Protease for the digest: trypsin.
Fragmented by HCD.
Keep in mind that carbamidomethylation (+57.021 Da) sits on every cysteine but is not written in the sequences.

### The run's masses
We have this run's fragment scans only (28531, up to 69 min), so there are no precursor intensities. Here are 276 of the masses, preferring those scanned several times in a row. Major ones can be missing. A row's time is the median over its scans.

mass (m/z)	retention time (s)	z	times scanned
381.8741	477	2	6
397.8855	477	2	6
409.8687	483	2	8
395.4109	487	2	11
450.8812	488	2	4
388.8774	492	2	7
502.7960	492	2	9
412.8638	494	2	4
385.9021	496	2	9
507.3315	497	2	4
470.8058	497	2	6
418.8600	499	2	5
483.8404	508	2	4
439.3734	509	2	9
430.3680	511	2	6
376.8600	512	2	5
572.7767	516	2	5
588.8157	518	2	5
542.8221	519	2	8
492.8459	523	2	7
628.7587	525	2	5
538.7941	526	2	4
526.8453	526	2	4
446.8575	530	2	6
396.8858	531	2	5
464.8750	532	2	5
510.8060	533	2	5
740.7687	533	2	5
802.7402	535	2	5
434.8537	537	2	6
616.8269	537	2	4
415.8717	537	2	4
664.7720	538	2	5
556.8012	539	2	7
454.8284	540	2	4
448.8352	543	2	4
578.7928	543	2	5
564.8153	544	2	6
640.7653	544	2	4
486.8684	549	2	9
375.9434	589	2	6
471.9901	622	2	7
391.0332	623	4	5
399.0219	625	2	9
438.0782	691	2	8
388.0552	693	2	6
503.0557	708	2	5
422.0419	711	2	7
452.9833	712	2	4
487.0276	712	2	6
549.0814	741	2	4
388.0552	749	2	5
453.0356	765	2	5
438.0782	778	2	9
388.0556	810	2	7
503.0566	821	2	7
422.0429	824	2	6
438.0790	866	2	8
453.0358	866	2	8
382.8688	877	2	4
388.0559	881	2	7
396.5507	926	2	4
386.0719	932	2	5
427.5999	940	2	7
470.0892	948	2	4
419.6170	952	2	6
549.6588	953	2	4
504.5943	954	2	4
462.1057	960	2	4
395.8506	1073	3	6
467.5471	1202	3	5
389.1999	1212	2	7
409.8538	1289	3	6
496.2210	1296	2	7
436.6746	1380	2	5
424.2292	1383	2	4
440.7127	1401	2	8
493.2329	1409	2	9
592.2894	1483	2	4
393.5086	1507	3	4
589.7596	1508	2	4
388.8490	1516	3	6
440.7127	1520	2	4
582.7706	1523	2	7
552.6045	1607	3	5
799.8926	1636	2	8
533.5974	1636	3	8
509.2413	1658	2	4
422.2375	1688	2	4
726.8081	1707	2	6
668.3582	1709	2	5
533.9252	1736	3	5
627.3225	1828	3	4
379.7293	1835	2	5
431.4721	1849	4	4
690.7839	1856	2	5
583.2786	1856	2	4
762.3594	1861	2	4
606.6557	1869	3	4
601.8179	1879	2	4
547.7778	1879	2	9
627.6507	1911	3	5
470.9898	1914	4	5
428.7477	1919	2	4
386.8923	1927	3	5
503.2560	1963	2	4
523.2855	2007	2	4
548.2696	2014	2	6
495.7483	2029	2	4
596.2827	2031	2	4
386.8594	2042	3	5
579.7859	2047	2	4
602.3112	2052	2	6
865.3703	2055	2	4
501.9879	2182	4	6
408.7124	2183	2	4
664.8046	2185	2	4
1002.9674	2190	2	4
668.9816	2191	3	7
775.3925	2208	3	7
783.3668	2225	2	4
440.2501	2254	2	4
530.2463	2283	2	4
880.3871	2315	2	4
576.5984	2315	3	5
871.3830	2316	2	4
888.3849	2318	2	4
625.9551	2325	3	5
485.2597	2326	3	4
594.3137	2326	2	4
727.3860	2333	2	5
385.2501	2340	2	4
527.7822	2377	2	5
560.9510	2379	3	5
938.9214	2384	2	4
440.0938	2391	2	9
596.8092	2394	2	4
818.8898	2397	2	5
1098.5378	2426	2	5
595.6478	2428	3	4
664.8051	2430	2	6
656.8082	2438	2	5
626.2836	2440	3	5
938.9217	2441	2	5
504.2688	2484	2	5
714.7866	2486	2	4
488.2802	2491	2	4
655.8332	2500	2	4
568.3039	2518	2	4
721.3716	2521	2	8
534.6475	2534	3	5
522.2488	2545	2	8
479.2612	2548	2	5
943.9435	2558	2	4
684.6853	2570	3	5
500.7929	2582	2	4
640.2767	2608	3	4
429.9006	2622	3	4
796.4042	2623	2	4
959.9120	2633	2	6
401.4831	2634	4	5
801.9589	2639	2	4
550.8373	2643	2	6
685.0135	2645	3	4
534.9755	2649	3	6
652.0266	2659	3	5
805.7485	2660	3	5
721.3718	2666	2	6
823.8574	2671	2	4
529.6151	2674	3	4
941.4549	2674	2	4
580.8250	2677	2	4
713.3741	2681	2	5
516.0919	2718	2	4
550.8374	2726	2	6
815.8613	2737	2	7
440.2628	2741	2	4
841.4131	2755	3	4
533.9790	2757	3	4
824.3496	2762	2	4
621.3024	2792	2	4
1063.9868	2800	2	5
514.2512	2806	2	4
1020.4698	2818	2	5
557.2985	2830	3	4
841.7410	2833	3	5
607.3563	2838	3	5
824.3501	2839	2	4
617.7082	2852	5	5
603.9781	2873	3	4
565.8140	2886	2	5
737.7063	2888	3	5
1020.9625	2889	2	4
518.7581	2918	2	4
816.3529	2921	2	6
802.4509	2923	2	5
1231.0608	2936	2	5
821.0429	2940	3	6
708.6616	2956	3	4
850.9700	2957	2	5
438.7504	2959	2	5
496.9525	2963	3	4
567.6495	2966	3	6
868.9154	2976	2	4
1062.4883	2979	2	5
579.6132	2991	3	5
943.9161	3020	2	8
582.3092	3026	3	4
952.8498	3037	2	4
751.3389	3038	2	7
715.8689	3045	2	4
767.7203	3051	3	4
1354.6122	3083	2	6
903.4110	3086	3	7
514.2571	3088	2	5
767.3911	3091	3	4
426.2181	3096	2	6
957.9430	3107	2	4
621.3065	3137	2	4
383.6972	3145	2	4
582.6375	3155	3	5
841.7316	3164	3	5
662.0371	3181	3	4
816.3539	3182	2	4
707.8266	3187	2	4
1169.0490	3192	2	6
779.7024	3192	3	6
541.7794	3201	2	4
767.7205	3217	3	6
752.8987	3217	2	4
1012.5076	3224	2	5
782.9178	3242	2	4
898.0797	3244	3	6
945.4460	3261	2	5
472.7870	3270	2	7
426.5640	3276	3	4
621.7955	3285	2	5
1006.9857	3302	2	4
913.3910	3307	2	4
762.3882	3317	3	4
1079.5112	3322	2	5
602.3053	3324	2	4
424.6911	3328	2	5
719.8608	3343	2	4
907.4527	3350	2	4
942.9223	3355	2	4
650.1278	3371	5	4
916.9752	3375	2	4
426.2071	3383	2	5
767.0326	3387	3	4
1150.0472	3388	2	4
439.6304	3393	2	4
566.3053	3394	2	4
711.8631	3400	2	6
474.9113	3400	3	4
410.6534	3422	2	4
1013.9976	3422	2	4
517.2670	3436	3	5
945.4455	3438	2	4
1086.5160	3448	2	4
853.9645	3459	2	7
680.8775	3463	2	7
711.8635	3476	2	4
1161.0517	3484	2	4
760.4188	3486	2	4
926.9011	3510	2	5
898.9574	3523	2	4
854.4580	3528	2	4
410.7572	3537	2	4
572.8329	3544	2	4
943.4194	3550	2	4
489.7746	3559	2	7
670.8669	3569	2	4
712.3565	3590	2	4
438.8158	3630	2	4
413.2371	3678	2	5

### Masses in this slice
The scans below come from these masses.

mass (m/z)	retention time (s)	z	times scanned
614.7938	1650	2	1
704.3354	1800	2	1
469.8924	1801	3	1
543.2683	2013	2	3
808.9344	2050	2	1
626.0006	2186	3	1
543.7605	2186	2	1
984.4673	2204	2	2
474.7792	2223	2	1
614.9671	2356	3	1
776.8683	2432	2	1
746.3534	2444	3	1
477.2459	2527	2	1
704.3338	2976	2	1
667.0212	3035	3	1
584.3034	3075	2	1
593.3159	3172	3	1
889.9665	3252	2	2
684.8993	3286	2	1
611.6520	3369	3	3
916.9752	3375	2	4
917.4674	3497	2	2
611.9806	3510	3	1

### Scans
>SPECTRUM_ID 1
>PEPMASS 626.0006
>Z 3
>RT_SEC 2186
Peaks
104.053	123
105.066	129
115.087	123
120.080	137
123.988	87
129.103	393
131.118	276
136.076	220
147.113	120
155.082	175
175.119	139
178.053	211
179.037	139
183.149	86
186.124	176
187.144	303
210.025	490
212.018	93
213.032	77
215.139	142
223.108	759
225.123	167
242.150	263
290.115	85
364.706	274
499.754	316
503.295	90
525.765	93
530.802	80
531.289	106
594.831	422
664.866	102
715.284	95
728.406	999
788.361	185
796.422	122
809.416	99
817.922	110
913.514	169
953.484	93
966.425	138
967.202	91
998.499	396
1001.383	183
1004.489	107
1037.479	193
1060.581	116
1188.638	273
Top candidate: LQTGMRGAFGKPQGTVAR at M+1
Conf.: 75%
Peak assignments: {"y(1)+": 175.119, "y(5)+": 503.295, "y(7)+": 728.406, "y(7)++": 364.706, "y(9)+": 913.514, "y(10)+": 1060.581, "y(10)++": 530.802, "y(12)+": 1188.638, "y(12)++": 594.831, "b(2)+": 242.150, "b(2)-NH3+": 225.123, "internal TGM": 290.115, "imm M": 104.053, "imm F": 120.080}

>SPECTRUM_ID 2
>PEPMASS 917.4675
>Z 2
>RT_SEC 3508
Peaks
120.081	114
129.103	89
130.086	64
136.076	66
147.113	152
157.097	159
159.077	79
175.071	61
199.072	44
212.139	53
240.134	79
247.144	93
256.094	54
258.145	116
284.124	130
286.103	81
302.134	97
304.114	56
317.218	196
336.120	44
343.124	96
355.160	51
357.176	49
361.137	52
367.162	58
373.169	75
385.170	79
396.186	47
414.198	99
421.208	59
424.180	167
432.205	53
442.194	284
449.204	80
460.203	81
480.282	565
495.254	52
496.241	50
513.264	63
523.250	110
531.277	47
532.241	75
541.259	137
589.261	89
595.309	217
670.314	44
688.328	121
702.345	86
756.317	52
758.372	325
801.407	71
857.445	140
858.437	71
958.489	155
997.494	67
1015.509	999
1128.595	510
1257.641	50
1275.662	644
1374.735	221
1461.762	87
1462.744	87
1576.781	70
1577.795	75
Top candidate: VGTN[Deamidated]SVFLGTVYDYGIK
Conf.: 99%
Peak assignments: {"y(1)+": 147.113, "y(3)+": 317.218, "y(4)+": 480.282, "y(5)+": 595.309, "y(6)+": 758.372, "y(7)+": 857.445, "y(8)+": 958.489, "y(9)+": 1015.509, "y(10)+": 1128.595, "y(11)+": 1275.662, "y(12)+": 1374.735, "y(13)+": 1461.762, "y(14)+": 1576.781, "b(2)+": 157.097, "b(3)+": 258.145, "b(4)+": 373.169, "b(5)+": 460.203, "y(1)-NH3+": 130.086, "y(9)-H2O+": 997.494, "y(11)-H2O+": 1257.641, "b(3)-H2O+": 240.134, "b(4)-H2O+": 355.160, "b(5)-H2O+": 442.194, "b(6)-H2O+": 541.259, "b(7)-H2O+": 688.328, "b(8)-H2O+": 801.407, "b(9)-H2O+": 858.437, "a(2)+": 129.103, "a(5)+": 432.205, "internal GT": 159.077, "internal VF": 247.144, "internal N[Deamidated]SV-H2O": 284.124, "internal TN[Deamidated]S-H2O": 286.103, "internal N[Deamidated]SV": 302.134, "internal TN[Deamidated]S": 304.114, "internal DYG": 336.120, "internal GTN[Deamidated]S": 361.137, "internal GTVY": 421.208, "internal N[Deamidated]SVF": 449.204, "imm F": 120.081, "imm Y": 136.076, "y(14)+ 13C": 1577.795}

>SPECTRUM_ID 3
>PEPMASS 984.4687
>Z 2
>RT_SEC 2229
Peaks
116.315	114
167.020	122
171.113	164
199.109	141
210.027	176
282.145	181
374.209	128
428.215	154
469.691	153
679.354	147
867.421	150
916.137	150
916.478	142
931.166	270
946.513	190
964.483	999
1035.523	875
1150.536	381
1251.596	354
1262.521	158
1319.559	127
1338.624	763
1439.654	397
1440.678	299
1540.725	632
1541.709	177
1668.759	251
Top candidate: PTTGATTSTDAPSTNYLNR
Conf.: 99%
Peak assignments: {"y(5)+": 679.354, "y(7)+": 867.421, "y(8)+": 964.483, "y(9)+": 1035.523, "y(10)+": 1150.536, "y(11)+": 1251.596, "y(12)+": 1338.624, "y(13)+": 1439.654, "y(14)+": 1540.725, "y(16)+": 1668.759, "b(2)+": 199.109, "b(5)+": 428.215, "b(3)-H2O+": 282.145, "a(2)+": 171.113}

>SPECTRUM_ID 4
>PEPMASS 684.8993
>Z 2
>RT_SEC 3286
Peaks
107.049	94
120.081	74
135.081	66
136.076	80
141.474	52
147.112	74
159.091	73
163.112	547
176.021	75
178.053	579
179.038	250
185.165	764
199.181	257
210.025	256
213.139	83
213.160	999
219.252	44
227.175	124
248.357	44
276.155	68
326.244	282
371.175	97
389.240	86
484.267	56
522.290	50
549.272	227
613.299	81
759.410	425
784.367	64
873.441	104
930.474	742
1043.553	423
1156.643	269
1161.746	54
Top candidate: VIIIGNPLCLEK
Conf.: 99%
Peak assignments: {"y(1)+": 147.112, "y(2)+": 276.155, "y(3)+": 389.240, "y(4)+": 549.272, "y(6)+": 759.410, "y(7)+": 873.441, "y(8)+": 930.474, "y(9)+": 1043.553, "y(9)++": 522.290, "y(10)+": 1156.643, "b(2)+": 213.160, "b(3)+": 326.244, "a(2)+": 185.165, "internal II-CO": 199.181, "internal II": 227.175, "internal PLC": 371.175, "internal PLCLE": 613.299}

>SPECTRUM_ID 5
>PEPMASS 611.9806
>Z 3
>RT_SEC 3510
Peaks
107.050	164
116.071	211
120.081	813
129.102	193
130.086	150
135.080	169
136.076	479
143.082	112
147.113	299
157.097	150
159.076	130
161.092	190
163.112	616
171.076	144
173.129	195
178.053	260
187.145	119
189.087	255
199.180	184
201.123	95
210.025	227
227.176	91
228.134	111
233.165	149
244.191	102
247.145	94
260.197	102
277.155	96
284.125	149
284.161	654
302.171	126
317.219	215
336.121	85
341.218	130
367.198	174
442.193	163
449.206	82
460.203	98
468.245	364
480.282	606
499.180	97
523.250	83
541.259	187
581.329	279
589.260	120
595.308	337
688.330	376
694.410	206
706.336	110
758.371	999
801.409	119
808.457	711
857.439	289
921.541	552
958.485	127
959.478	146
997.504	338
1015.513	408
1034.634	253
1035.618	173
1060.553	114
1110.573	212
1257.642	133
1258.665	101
Same neutral mass as scan 2, in a different charge state and at about the same time. The peaks in common include that scan's y(1)+, y(3)+, y(4)+, y(5)+, y(6)+, y(7)+, y(8)+ and y(9)+.
Top candidate: VGTN[Deamidated]SVFLGTVYDYGIK
Conf.: 95%
Peak assignments: {"y(1)+": 147.113, "y(2)+": 260.197, "y(3)+": 317.219, "y(4)+": 480.282, "y(5)+": 595.308, "y(6)+": 758.371, "y(7)+": 857.439, "y(8)+": 958.485, "y(9)+": 1015.513, "b(2)+": 157.097, "b(5)+": 460.203, "b(7)+": 706.336, "y(1)-NH3+": 130.086, "y(9)-H2O+": 997.504, "y(10)-H2O+": 1110.573, "y(11)-H2O+": 1257.642, "b(5)-H2O+": 442.193, "b(6)-H2O+": 541.259, "b(7)-H2O+": 688.330, "b(8)-H2O+": 801.409, "b(10)-H2O+": 959.478, "a(2)+": 129.102, "internal GT": 159.076, "internal TV-CO": 173.129, "internal TV": 201.123, "internal VF": 247.145, "internal DYG": 336.121, "internal N[Deamidated]SVF": 449.206, "internal YDYG": 499.180, "imm F": 120.081, "imm Y": 136.076}

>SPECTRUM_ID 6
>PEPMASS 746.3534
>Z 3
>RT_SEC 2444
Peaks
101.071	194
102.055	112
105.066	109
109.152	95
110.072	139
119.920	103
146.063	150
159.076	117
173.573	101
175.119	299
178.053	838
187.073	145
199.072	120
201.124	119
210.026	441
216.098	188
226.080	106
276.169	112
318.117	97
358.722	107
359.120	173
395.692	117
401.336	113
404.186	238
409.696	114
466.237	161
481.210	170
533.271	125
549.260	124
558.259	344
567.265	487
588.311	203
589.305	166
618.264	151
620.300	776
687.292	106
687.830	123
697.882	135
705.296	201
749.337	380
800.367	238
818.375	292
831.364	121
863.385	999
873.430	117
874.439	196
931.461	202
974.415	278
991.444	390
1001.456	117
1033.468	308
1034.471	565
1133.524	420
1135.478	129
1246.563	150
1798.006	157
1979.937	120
Top candidate: EDVHHSIISDLQNESEQTR
Conf.: 99%
Peak assignments: {"y(1)+": 175.119, "y(2)+": 276.169, "y(4)+": 533.271, "y(5)+": 620.300, "y(6)+": 749.337, "y(7)+": 863.385, "y(8)+": 991.444, "b(4)+": 481.210, "b(5)+": 618.264, "b(6)+": 705.296, "b(7)+": 818.375, "b(7)++": 409.696, "b(8)+": 931.461, "b(8)++": 466.237, "b(10)+": 1133.524, "b(10)++": 567.265, "b(12)++": 687.830, "y(8)-NH3+": 974.415, "b(6)-H2O+": 687.292, "b(7)-H2O+": 800.367, "b(10)-H2O++": 558.259, "a(1)+": 102.055, "internal SI": 201.124, "imm Q": 101.071, "imm H": 110.072}
Probable second peptide in the scan: DADGVCEGVAIGGDR, charge 2, m/z 745.83; its peaks: b(2)+ 187.073, b(4)+ 359.120, y(4)+ 404.186, y(6)+ 588.311, y(10)+ 1033.468

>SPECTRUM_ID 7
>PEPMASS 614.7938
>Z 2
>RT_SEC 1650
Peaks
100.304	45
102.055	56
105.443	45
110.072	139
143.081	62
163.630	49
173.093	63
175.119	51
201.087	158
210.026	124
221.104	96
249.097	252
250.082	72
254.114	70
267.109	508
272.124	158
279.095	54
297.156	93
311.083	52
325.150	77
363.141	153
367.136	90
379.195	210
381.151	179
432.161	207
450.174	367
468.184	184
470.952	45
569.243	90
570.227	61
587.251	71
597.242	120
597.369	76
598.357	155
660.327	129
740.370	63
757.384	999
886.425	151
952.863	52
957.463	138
Top candidate: EAAAEPPASTER
Conf.: 99%
Peak assignments: {"y(1)+": 175.119, "y(6)+": 660.327, "y(7)+": 757.384, "y(7)++": 379.195, "y(8)+": 886.425, "y(9)+": 957.463, "b(2)+": 201.087, "b(3)+": 272.124, "b(3)-H2O+": 254.114, "b(4)-H2O+": 325.150, "a(1)+": 102.055, "a(2)+": 173.093, "internal AA": 143.081}

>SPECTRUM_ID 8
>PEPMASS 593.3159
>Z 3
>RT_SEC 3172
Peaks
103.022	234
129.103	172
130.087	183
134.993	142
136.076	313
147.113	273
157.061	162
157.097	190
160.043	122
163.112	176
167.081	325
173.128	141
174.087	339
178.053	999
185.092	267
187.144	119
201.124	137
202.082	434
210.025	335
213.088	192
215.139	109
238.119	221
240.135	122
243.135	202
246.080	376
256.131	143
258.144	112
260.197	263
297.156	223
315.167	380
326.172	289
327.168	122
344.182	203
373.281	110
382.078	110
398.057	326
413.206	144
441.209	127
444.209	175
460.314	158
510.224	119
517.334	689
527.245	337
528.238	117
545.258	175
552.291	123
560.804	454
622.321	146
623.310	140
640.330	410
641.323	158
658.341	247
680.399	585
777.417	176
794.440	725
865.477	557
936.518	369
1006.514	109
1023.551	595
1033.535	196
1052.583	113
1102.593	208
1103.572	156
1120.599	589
Top candidate: NSLETLPSAANYGSLLK
Conf.: 99%
Peak assignments: {"y(1)+": 147.113, "y(2)+": 260.197, "y(3)+": 373.281, "y(3)++": 187.144, "y(4)+": 460.314, "y(5)+": 517.334, "y(6)+": 680.399, "y(7)+": 794.440, "y(8)+": 865.477, "y(9)+": 936.518, "y(10)+": 1023.551, "y(11)+": 1120.599, "y(11)++": 560.804, "b(2)+": 202.082, "b(3)+": 315.167, "b(4)+": 444.209, "b(5)+": 545.258, "b(6)+": 658.341, "y(1)-H2O+": 129.103, "y(1)-NH3+": 130.087, "y(7)-NH3+": 777.417, "y(10)-NH3+": 1006.514, "y(11)-H2O+": 1102.593, "y(11)-NH3+": 1103.572, "y(11)-NH3++": 552.291, "b(3)-H2O+": 297.156, "b(5)-H2O+": 527.245, "b(6)-H2O+": 640.330, "a(2)+": 174.087, "internal PS-CO": 157.097, "internal PS-H2O": 167.081, "internal SL-CO": 173.128, "internal PS": 185.092, "internal SL": 201.124, "internal TL": 215.139, "internal PSA-H2O": 238.119, "internal GSL-H2O": 240.135, "internal LE": 243.135, "internal PSA": 256.131, "internal GSL": 258.144, "internal LET-H2O": 326.172, "internal PSAA": 327.168, "internal LET": 344.182, "internal PSAAN": 441.209, "imm Y": 136.076}

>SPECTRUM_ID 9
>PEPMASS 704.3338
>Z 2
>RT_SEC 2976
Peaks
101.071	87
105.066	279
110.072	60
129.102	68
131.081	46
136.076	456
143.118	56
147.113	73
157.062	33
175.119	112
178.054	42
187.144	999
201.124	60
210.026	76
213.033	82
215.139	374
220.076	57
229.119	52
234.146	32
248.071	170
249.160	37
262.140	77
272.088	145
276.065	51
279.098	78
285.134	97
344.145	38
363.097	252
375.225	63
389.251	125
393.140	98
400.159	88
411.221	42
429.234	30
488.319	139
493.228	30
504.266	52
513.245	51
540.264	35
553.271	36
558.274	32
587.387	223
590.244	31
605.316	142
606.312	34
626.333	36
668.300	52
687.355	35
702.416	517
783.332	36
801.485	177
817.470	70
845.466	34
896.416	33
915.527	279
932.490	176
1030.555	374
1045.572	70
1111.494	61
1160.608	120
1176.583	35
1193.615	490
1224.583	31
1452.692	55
Top candidate: SCDIDLVTEIDK
Conf.: 99%
Peak assignments: {"y(1)+": 147.113, "y(2)+": 262.140, "y(3)+": 375.225, "y(4)+": 504.266, "y(5)+": 605.316, "y(7)+": 817.470, "y(8)+": 932.490, "y(9)+": 1045.572, "y(10)+": 1160.608, "b(2)+": 248.071, "b(3)+": 363.097, "y(1)-H2O+": 129.102, "y(6)-NH3+": 687.355, "a(2)+": 220.076}
Probable second peptide in the scan: TLYDNVDVVTIR, charge 2, m/z 704.38; its peaks: y(1)+ 175.119, b(2)+ 215.139, y(3)+ 389.251, y(4)+ 488.319, b(4)+ 493.228, y(5)+ 587.387, y(6)+ 702.416, y(7)+ 801.485, y(8)+ 915.527, y(9)+ 1030.555, y(10)+ 1193.615

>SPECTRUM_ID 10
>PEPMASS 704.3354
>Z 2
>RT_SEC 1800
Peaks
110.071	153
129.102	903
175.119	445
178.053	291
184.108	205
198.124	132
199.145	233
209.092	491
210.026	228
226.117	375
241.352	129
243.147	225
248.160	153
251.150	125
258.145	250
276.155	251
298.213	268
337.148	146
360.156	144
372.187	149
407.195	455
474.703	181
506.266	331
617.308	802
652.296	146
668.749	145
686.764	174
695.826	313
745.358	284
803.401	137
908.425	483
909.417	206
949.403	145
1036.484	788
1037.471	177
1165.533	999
Top candidate: NKEQYQPVMDR
Conf.: 99%
Peak assignments: {"y(1)+": 175.119, "y(5)+": 617.308, "y(6)+": 745.358, "y(7)+": 908.425, "y(8)+": 1036.484, "y(9)+": 1165.533, "b(2)+": 243.147, "b(3)+": 372.187, "b(2)-NH3+": 226.117, "precursor-NH3++": 695.826, "internal KE": 258.145}

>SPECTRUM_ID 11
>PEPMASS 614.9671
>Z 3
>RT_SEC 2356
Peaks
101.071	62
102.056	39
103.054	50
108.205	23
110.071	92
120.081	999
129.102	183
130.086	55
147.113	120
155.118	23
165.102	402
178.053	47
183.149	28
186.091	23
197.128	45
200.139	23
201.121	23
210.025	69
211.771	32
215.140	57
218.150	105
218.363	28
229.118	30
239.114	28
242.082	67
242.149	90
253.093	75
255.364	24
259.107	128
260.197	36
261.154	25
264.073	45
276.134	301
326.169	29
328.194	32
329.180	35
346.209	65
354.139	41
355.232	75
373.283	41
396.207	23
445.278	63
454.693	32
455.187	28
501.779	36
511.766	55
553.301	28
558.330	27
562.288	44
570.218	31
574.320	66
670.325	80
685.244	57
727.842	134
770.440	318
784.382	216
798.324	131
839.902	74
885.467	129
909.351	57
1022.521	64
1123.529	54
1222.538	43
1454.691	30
Top candidate: FQIDSETHDPVEVQAK
Conf.: 99%
Peak assignments: {"y(1)+": 147.113, "y(2)+": 218.150, "y(3)+": 346.209, "y(4)+": 445.278, "y(5)+": 574.320, "y(7)+": 770.440, "y(8)+": 885.467, "y(9)+": 1022.521, "y(9)++": 511.766, "y(10)++": 562.288, "y(12)++": 670.325, "y(13)++": 727.842, "y(14)++": 784.382, "b(2)+": 276.134, "y(1)-H2O+": 129.102, "y(1)-NH3+": 130.086, "y(2)-H2O+": 200.139, "y(2)-NH3+": 201.121, "y(3)-NH3+": 329.180, "y(6)-H2O++": 328.194, "b(2)-NH3+": 259.107, "internal PV": 197.128, "internal ID": 229.118, "internal TH": 239.114, "internal QI": 242.149, "internal HD": 253.093, "internal PVE": 326.169, "internal THD": 354.139, "internal SETH": 455.187, "internal PVEVQ": 553.301, "imm Q": 101.071, "imm E": 102.056, "imm H": 110.071, "imm F": 120.081}

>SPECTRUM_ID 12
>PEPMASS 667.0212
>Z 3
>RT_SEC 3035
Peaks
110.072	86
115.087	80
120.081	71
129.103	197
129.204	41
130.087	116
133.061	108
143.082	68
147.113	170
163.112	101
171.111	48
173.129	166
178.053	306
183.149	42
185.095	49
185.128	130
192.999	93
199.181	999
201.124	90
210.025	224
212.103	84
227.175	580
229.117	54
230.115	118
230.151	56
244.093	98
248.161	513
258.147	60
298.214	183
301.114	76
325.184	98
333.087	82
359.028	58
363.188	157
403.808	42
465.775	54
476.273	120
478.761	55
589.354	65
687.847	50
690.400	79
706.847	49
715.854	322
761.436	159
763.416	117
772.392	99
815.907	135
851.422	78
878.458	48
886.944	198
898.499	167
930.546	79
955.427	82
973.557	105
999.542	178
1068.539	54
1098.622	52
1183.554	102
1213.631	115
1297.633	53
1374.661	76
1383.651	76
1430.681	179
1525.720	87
Top candidate: LLAASIGCDVTHATLLDTK
Conf.: 99%
Peak assignments: {"y(1)+": 147.113, "y(2)+": 248.161, "y(3)+": 363.188, "y(4)+": 476.273, "y(5)+": 589.354, "y(6)+": 690.400, "y(7)+": 761.436, "y(8)+": 898.499, "y(9)+": 999.542, "y(10)+": 1098.622, "y(11)+": 1213.631, "y(13)+": 1430.681, "y(13)++": 715.854, "y(14)++": 772.392, "y(15)++": 815.907, "y(16)++": 851.422, "y(17)++": 886.944, "b(2)+": 227.175, "b(3)+": 298.214, "y(1)-H2O+": 129.103, "y(1)-NH3+": 130.087, "y(2)-H2O+": 230.151, "y(13)-H2O++": 706.847, "a(2)+": 199.181, "internal AA-CO": 115.087, "internal AA": 143.082, "internal IG": 171.111, "internal SI-CO": 173.129, "internal LA": 185.128, "internal SI": 201.124, "internal AAS-H2O": 212.103, "internal LD": 229.117, "internal AAS": 230.115, "internal SIG": 258.147, "internal GCD": 333.087, "imm H": 110.072}

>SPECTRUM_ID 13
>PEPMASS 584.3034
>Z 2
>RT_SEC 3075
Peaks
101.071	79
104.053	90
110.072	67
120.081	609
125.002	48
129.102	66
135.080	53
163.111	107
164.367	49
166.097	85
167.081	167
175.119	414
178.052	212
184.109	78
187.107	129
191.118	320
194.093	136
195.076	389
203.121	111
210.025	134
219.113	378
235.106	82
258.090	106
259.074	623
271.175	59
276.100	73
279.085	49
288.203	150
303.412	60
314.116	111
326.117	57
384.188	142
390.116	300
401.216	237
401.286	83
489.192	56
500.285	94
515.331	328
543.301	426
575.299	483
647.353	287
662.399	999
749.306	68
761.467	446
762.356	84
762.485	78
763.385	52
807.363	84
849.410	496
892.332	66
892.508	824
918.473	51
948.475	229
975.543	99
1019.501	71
Top candidate: QM[Oxidation]MVFNLIR
Conf.: 99%
Peak assignments: {"y(1)+": 175.119, "y(2)+": 288.203, "y(3)+": 401.286, "y(4)+": 515.331, "y(5)+": 662.399, "y(6)+": 761.467, "y(7)+": 892.508, "b(2)+": 276.100, "y(2)-NH3+": 271.175, "y(8)-CH4SO+": 975.543, "b(2)-H2O+": 258.090, "b(2)-NH3+": 259.074, "b(3)-NH3+": 390.116, "b(6)-H2O+": 749.306, "a(1)+": 101.071, "precursor-H2O++": 575.299, "internal M[Oxidation]M": 279.085, "imm M": 104.053, "imm F": 120.081}

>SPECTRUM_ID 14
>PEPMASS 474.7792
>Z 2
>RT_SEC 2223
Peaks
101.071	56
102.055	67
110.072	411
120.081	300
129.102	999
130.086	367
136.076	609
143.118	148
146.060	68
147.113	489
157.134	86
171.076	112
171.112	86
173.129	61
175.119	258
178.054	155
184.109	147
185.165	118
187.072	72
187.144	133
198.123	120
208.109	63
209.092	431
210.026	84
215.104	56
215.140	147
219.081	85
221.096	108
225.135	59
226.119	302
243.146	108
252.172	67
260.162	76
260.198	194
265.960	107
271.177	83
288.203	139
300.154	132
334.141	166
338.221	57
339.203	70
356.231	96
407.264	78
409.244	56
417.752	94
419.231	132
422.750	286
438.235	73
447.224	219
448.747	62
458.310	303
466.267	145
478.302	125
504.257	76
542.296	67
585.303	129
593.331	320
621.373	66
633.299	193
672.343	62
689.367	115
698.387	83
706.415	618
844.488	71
Top candidate: NKLDAFIK
Conf.: 99%
Peak assignments: {"y(1)+": 147.113, "y(2)+": 260.198, "y(3)+": 407.264, "y(4)+": 478.302, "y(5)+": 593.331, "y(6)+": 706.415, "b(2)+": 243.146, "b(3)+": 356.231, "b(5)+": 542.296, "b(6)+": 689.367, "y(1)-H2O+": 129.102, "y(1)-NH3+": 130.086, "y(7)-NH3++": 409.244, "b(2)-H2O+": 225.135, "b(2)-NH3+": 226.119, "b(3)-H2O+": 338.221, "b(3)-NH3+": 339.203, "b(6)-NH3+": 672.343, "precursor-NH3++": 466.267, "internal LDA": 300.154, "internal DAF": 334.141, "internal LDAF": 447.224, "imm F": 120.081}

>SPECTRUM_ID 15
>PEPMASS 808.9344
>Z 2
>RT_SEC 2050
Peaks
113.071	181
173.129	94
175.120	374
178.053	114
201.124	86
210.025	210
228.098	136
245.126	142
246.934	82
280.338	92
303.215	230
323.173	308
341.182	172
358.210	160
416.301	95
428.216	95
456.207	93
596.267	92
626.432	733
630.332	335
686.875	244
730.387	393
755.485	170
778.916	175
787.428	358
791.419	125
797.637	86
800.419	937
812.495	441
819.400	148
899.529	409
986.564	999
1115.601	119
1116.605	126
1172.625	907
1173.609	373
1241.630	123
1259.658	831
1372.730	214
Top candidate: RSLSGESSGEPLIKR at M+1
Conf.: 90%
Peak assignments: {"y(1)+": 175.120, "y(2)+": 303.215, "y(3)+": 416.301, "y(5)+": 626.432, "y(6)+": 755.485, "y(7)+": 812.495, "y(8)+": 899.529, "y(9)+": 986.564, "y(10)+": 1115.601, "y(11)+": 1172.625, "y(12)+": 1259.658, "y(13)+": 1372.730, "y(13)++": 686.875, "y(14)++": 730.387, "b(6)+": 630.332, "y(12)-H2O+": 1241.630, "internal SL-CO": 173.129, "internal SL": 201.124, "y(10)+ 13C": 1116.605}

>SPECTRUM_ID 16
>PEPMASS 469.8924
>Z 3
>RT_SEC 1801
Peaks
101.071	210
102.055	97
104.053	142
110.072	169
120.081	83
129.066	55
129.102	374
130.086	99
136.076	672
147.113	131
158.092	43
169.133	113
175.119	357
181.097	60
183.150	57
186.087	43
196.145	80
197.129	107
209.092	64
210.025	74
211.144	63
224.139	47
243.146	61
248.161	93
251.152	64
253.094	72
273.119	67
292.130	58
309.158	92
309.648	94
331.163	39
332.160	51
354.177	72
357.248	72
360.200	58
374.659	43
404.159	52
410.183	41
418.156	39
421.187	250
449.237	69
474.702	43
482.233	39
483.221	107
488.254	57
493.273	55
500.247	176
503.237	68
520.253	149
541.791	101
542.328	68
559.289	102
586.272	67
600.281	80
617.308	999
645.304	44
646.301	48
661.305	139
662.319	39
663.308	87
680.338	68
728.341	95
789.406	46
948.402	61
Same neutral mass as scan 10, in a different charge state and at about the same time. Recurring here: that scan's b(2)+, y(1)+ and y(5)+.
Top candidate: NKEQYQPVMDR
Conf.: 98%
Peak assignments: {"y(1)+": 175.119, "y(3)+": 421.187, "y(4)+": 520.253, "y(5)+": 617.308, "y(5)++": 309.158, "b(2)+": 243.146, "b(4)+": 500.247, "b(5)+": 663.308, "b(5)++": 332.160, "y(1)-NH3+": 158.092, "y(2)-NH3+": 273.119, "y(3)-NH3+": 404.159, "y(5)-NH3+": 600.281, "y(6)-NH3+": 728.341, "b(3)-H2O+": 354.177, "b(4)-H2O+": 482.233, "b(4)-NH3+": 483.221, "b(5)-H2O+": 645.304, "internal PV-CO": 169.133, "internal PV": 197.129, "internal QY": 292.130, "internal YQPV": 488.254, "imm Q": 101.071, "imm E": 102.055, "imm M": 104.053, "imm Y": 136.076}

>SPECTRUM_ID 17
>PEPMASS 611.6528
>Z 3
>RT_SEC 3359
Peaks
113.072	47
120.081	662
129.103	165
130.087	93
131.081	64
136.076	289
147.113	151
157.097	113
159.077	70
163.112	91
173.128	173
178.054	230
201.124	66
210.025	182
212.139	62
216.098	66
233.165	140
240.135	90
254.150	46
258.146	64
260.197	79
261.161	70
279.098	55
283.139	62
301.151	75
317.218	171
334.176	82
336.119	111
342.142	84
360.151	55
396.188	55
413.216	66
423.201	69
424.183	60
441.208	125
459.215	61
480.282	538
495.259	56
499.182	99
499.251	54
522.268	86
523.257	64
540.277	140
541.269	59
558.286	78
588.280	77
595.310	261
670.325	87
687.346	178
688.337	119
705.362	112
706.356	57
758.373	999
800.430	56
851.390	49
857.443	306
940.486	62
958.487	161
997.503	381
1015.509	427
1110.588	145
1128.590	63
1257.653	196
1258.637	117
Against scan 5, the neutral mass is about 0.98 Da lighter. Recurring here: that scan's y(2)+, y(3)+, y(4)+, y(5)+, y(6)+, y(7)+, y(8)+ and y(9)+. Shifted by that mass: that scan's b(5)+ to 459.215, b(7)+ to 705.362.
Top candidate: VGTNSVFLGTVYDYGIK
Conf.: 99%
Peak assignments: {"y(1)+": 147.113, "y(2)+": 260.197, "y(3)+": 317.218, "y(4)+": 480.282, "y(5)+": 595.310, "y(6)+": 758.373, "y(7)+": 857.443, "y(8)+": 958.487, "y(9)+": 1015.509, "y(10)+": 1128.590, "b(2)+": 157.097, "b(3)+": 258.146, "b(5)+": 459.215, "b(6)+": 558.286, "b(7)+": 705.362, "y(1)-NH3+": 130.087, "y(8)-H2O+": 940.486, "y(9)-H2O+": 997.503, "y(9)-H2O++": 499.251, "y(10)-H2O+": 1110.588, "y(11)-H2O+": 1257.653, "y(11)-NH3+": 1258.637, "b(3)-H2O+": 240.135, "b(5)-H2O+": 441.208, "b(6)-H2O+": 540.277, "b(6)-NH3+": 541.269, "b(7)-H2O+": 687.346, "b(7)-NH3+": 688.337, "b(8)-H2O+": 800.430, "a(2)+": 129.103, "internal GT-CO": 131.081, "internal GT": 159.077, "internal TV-CO": 173.128, "internal TV": 201.124, "internal TN": 216.098, "internal FL-CO": 233.165, "internal FL": 261.161, "internal YD": 279.098, "internal NSV-H2O": 283.139, "internal NSV": 301.151, "internal SVF": 334.176, "internal DYG": 336.119, "internal GTNS": 360.151, "internal YDYG": 499.182, "imm F": 120.081, "imm Y": 136.076}

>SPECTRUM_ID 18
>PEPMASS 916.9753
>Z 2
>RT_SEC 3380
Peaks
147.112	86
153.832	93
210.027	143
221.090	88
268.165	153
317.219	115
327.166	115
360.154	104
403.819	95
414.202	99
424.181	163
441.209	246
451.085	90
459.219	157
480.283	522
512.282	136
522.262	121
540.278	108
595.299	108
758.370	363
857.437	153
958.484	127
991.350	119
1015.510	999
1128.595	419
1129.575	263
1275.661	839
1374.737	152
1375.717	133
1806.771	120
The same neutral mass as scan 17, in a different charge state and at about the same time. Recurring here: that scan's y(3)+, y(4)+, y(5)+, y(6)+, y(7)+, y(8)+, y(9)+ and y(10)+.
Top candidate: VGTNSVFLGTVYDYGIK
Conf.: 99%
Peak assignments: {"y(1)+": 147.112, "y(3)+": 317.219, "y(4)+": 480.283, "y(5)+": 595.299, "y(6)+": 758.370, "y(7)+": 857.437, "y(8)+": 958.484, "y(9)+": 1015.510, "y(10)+": 1128.595, "y(11)+": 1275.661, "y(12)+": 1374.737, "b(5)+": 459.219, "b(5)-H2O+": 441.209, "b(6)-H2O+": 540.278, "internal YG": 221.090, "internal GTNS": 360.154}

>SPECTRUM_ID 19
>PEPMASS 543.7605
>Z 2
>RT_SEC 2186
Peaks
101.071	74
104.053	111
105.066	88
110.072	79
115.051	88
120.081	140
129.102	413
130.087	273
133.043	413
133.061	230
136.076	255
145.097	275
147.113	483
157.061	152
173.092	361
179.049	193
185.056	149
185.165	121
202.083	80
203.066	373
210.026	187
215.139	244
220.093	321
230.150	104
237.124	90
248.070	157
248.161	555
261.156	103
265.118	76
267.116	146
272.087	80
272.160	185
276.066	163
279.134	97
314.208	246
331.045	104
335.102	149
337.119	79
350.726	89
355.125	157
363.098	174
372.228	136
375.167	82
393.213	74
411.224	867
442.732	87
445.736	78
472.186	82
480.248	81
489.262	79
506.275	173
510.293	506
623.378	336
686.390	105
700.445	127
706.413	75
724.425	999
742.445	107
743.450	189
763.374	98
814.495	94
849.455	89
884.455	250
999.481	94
Top candidate: SN[Deamidated]CTLVYTK
Conf.: 99%
Peak assignments: {"y(1)+": 147.113, "y(2)+": 248.161, "y(3)+": 411.224, "y(4)+": 510.293, "y(5)+": 623.378, "y(6)+": 724.425, "y(7)+": 884.455, "y(7)++": 442.732, "y(8)+": 999.481, "b(2)+": 203.066, "b(3)+": 363.098, "y(1)-H2O+": 129.102, "y(1)-NH3+": 130.087, "y(2)-H2O+": 230.150, "y(3)-H2O+": 393.213, "y(6)-H2O+": 706.413, "b(2)-H2O+": 185.056, "a(3)+": 335.102, "internal TL": 215.139, "internal YT-CO": 237.124, "internal N[Deamidated]C-CO": 248.070, "internal YT": 265.118, "internal N[Deamidated]C": 276.066, "internal TLV": 314.208, "internal CTL": 375.167, "imm C(cam)": 133.043, "imm Y": 136.076}

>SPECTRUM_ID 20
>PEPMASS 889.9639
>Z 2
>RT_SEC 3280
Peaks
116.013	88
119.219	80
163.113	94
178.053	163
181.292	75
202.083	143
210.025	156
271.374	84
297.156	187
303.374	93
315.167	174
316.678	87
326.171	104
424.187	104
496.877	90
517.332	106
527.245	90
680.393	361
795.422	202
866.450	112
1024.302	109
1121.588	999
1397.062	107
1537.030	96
Against scan 8, this peptide measures about 0.99 Da heavier. The peaks in common include that scan's b(2)+, b(3)+, y(5)+ and y(6)+. Moved by the same mass: scan 8's y(7)+ to 795.422, y(8)+ to 866.450, y(11)+ to 1121.588.
Top candidate: NSLETLPSAAN[Deamidated]YGSLLK
Conf.: 90%
Peak assignments: {"y(5)+": 517.332, "y(6)+": 680.393, "y(7)+": 795.422, "y(8)+": 866.450, "y(11)+": 1121.588, "b(2)+": 202.083, "b(3)+": 315.167, "b(3)-H2O+": 297.156, "b(5)-H2O+": 527.245}

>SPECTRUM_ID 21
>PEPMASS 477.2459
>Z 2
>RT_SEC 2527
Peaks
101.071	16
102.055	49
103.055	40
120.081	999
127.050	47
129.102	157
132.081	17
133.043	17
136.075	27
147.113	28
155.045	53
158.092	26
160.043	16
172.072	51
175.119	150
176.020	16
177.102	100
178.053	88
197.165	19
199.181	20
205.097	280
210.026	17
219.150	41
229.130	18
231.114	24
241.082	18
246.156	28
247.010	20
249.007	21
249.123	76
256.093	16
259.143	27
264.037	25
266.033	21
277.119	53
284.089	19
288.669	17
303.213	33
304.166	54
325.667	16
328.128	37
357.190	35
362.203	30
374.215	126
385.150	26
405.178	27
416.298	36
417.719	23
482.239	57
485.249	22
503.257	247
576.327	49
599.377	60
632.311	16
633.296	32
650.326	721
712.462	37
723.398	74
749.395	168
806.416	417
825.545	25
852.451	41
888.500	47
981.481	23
Top candidate: FGVFEQAR
Conf.: 99%
Peak assignments: {"y(1)+": 175.119, "y(2)+": 246.156, "y(3)+": 374.215, "y(4)+": 503.257, "y(5)+": 650.326, "y(5)++": 325.667, "y(6)+": 749.395, "y(7)+": 806.416, "b(2)+": 205.097, "b(3)+": 304.166, "y(1)-NH3+": 158.092, "y(2)-NH3+": 229.130, "y(3)-NH3+": 357.190, "y(4)-H2O+": 485.249, "y(5)-H2O+": 632.311, "y(5)-NH3+": 633.296, "a(2)+": 177.102, "internal FE-CO": 249.123, "internal FE": 277.119, "internal FEQ": 405.178, "imm Q": 101.071, "imm E": 102.055, "imm F": 120.081}

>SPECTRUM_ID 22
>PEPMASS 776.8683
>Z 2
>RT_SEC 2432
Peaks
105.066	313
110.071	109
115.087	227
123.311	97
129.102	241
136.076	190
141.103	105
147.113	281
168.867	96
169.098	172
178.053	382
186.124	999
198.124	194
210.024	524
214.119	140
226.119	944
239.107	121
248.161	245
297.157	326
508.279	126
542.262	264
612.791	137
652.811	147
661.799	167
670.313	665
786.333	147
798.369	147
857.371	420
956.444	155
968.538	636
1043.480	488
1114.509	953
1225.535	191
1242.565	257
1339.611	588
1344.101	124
Top candidate: NVPQASVAEDMYTK
Conf.: 99%
Peak assignments: {"y(1)+": 147.113, "y(2)+": 248.161, "y(4)+": 542.262, "y(6)+": 786.333, "y(7)+": 857.371, "y(8)+": 956.444, "y(9)+": 1043.480, "y(10)+": 1114.509, "y(11)+": 1242.565, "y(12)+": 1339.611, "y(12)++": 670.313, "b(2)+": 214.119, "y(1)-H2O+": 129.102, "y(11)-NH3+": 1225.535, "y(11)-H2O++": 612.791, "y(12)-NH3++": 661.799, "a(2)+": 186.124, "internal PQ-CO": 198.124, "internal PQ": 226.119, "internal PQA": 297.157, "imm Y": 136.076}

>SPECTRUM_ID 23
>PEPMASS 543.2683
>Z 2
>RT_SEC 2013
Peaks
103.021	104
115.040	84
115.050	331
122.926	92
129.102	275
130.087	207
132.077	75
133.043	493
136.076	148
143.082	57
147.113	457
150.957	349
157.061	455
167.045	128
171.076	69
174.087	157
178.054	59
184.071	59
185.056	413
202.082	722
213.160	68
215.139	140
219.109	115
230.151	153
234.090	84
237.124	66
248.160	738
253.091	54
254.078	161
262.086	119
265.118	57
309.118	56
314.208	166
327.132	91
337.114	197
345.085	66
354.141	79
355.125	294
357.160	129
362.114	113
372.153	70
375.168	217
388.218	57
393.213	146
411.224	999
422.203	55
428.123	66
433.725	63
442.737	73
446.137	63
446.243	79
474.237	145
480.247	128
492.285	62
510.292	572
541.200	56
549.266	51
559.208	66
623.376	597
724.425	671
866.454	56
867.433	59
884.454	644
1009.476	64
Compared with scan 19, the neutral mass is about 0.98 Da lighter. Shared peaks include scan 19's y(1)+, y(2)+, y(3)+, y(4)+, y(5)+, y(6)+ and y(7)+. Moved by the same mass: scan 19's b(2)+ to 202.082, b(3)+ to 362.114.
Top candidate: SNCTLVYTK
Conf.: 99%
Peak assignments: {"y(1)+": 147.113, "y(2)+": 248.160, "y(3)+": 411.224, "y(4)+": 510.292, "y(5)+": 623.376, "y(6)+": 724.425, "y(7)+": 884.454, "b(2)+": 202.082, "b(3)+": 362.114, "y(1)-H2O+": 129.102, "y(1)-NH3+": 130.087, "y(2)-H2O+": 230.151, "y(3)-H2O+": 393.213, "y(4)-H2O+": 492.285, "y(7)-NH3+": 867.433, "y(7)-H2O++": 433.725, "b(2)-H2O+": 184.071, "b(2)-NH3+": 185.056, "b(3)-NH3+": 345.085, "b(4)-NH3+": 446.137, "a(2)+": 174.087, "internal LV": 213.160, "internal TL": 215.139, "internal CT-CO": 234.090, "internal YT-CO": 237.124, "internal CT": 262.086, "internal YT": 265.118, "internal TLV": 314.208, "internal CTL-H2O": 357.160, "internal CTL": 375.168, "internal CTLV": 474.237, "imm C(cam)": 133.043, "imm Y": 136.076}

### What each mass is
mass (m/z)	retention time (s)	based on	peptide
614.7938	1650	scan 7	EAAAEPPASTER
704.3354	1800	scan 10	NKEQYQPVMDR
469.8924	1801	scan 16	NKEQYQPVMDR
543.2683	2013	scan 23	SNCTLVYTK
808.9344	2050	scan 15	RSLSGESSGEPLIKR at M+1
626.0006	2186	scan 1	LQTGMRGAFGKPQGTVAR at M+1 (uncertain)
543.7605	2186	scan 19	SN[Deamidated]CTLVYTK
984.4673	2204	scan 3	PTTGATTSTDAPSTNYLNR
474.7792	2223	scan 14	NKLDAFIK
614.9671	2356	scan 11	FQIDSETHDPVEVQAK
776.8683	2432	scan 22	NVPQASVAEDMYTK
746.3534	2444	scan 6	EDVHHSIISDLQNESEQTR
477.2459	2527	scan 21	FGVFEQAR
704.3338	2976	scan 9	SCDIDLVTEIDK
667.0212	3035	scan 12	LLAASIGCDVTHATLLDTK
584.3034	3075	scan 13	QM[Oxidation]MVFNLIR
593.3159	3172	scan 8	NSLETLPSAANYGSLLK
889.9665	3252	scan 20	NSLETLPSAAN[Deamidated]YGSLLK
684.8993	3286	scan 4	VIIIGNPLCLEK
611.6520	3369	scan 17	VGTNSVFLGTVYDYGIK
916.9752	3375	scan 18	VGTNSVFLGTVYDYGIK
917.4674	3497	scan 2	VGTN[Deamidated]SVFLGTVYDYGIK
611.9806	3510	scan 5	VGTN[Deamidated]SVFLGTVYDYGIK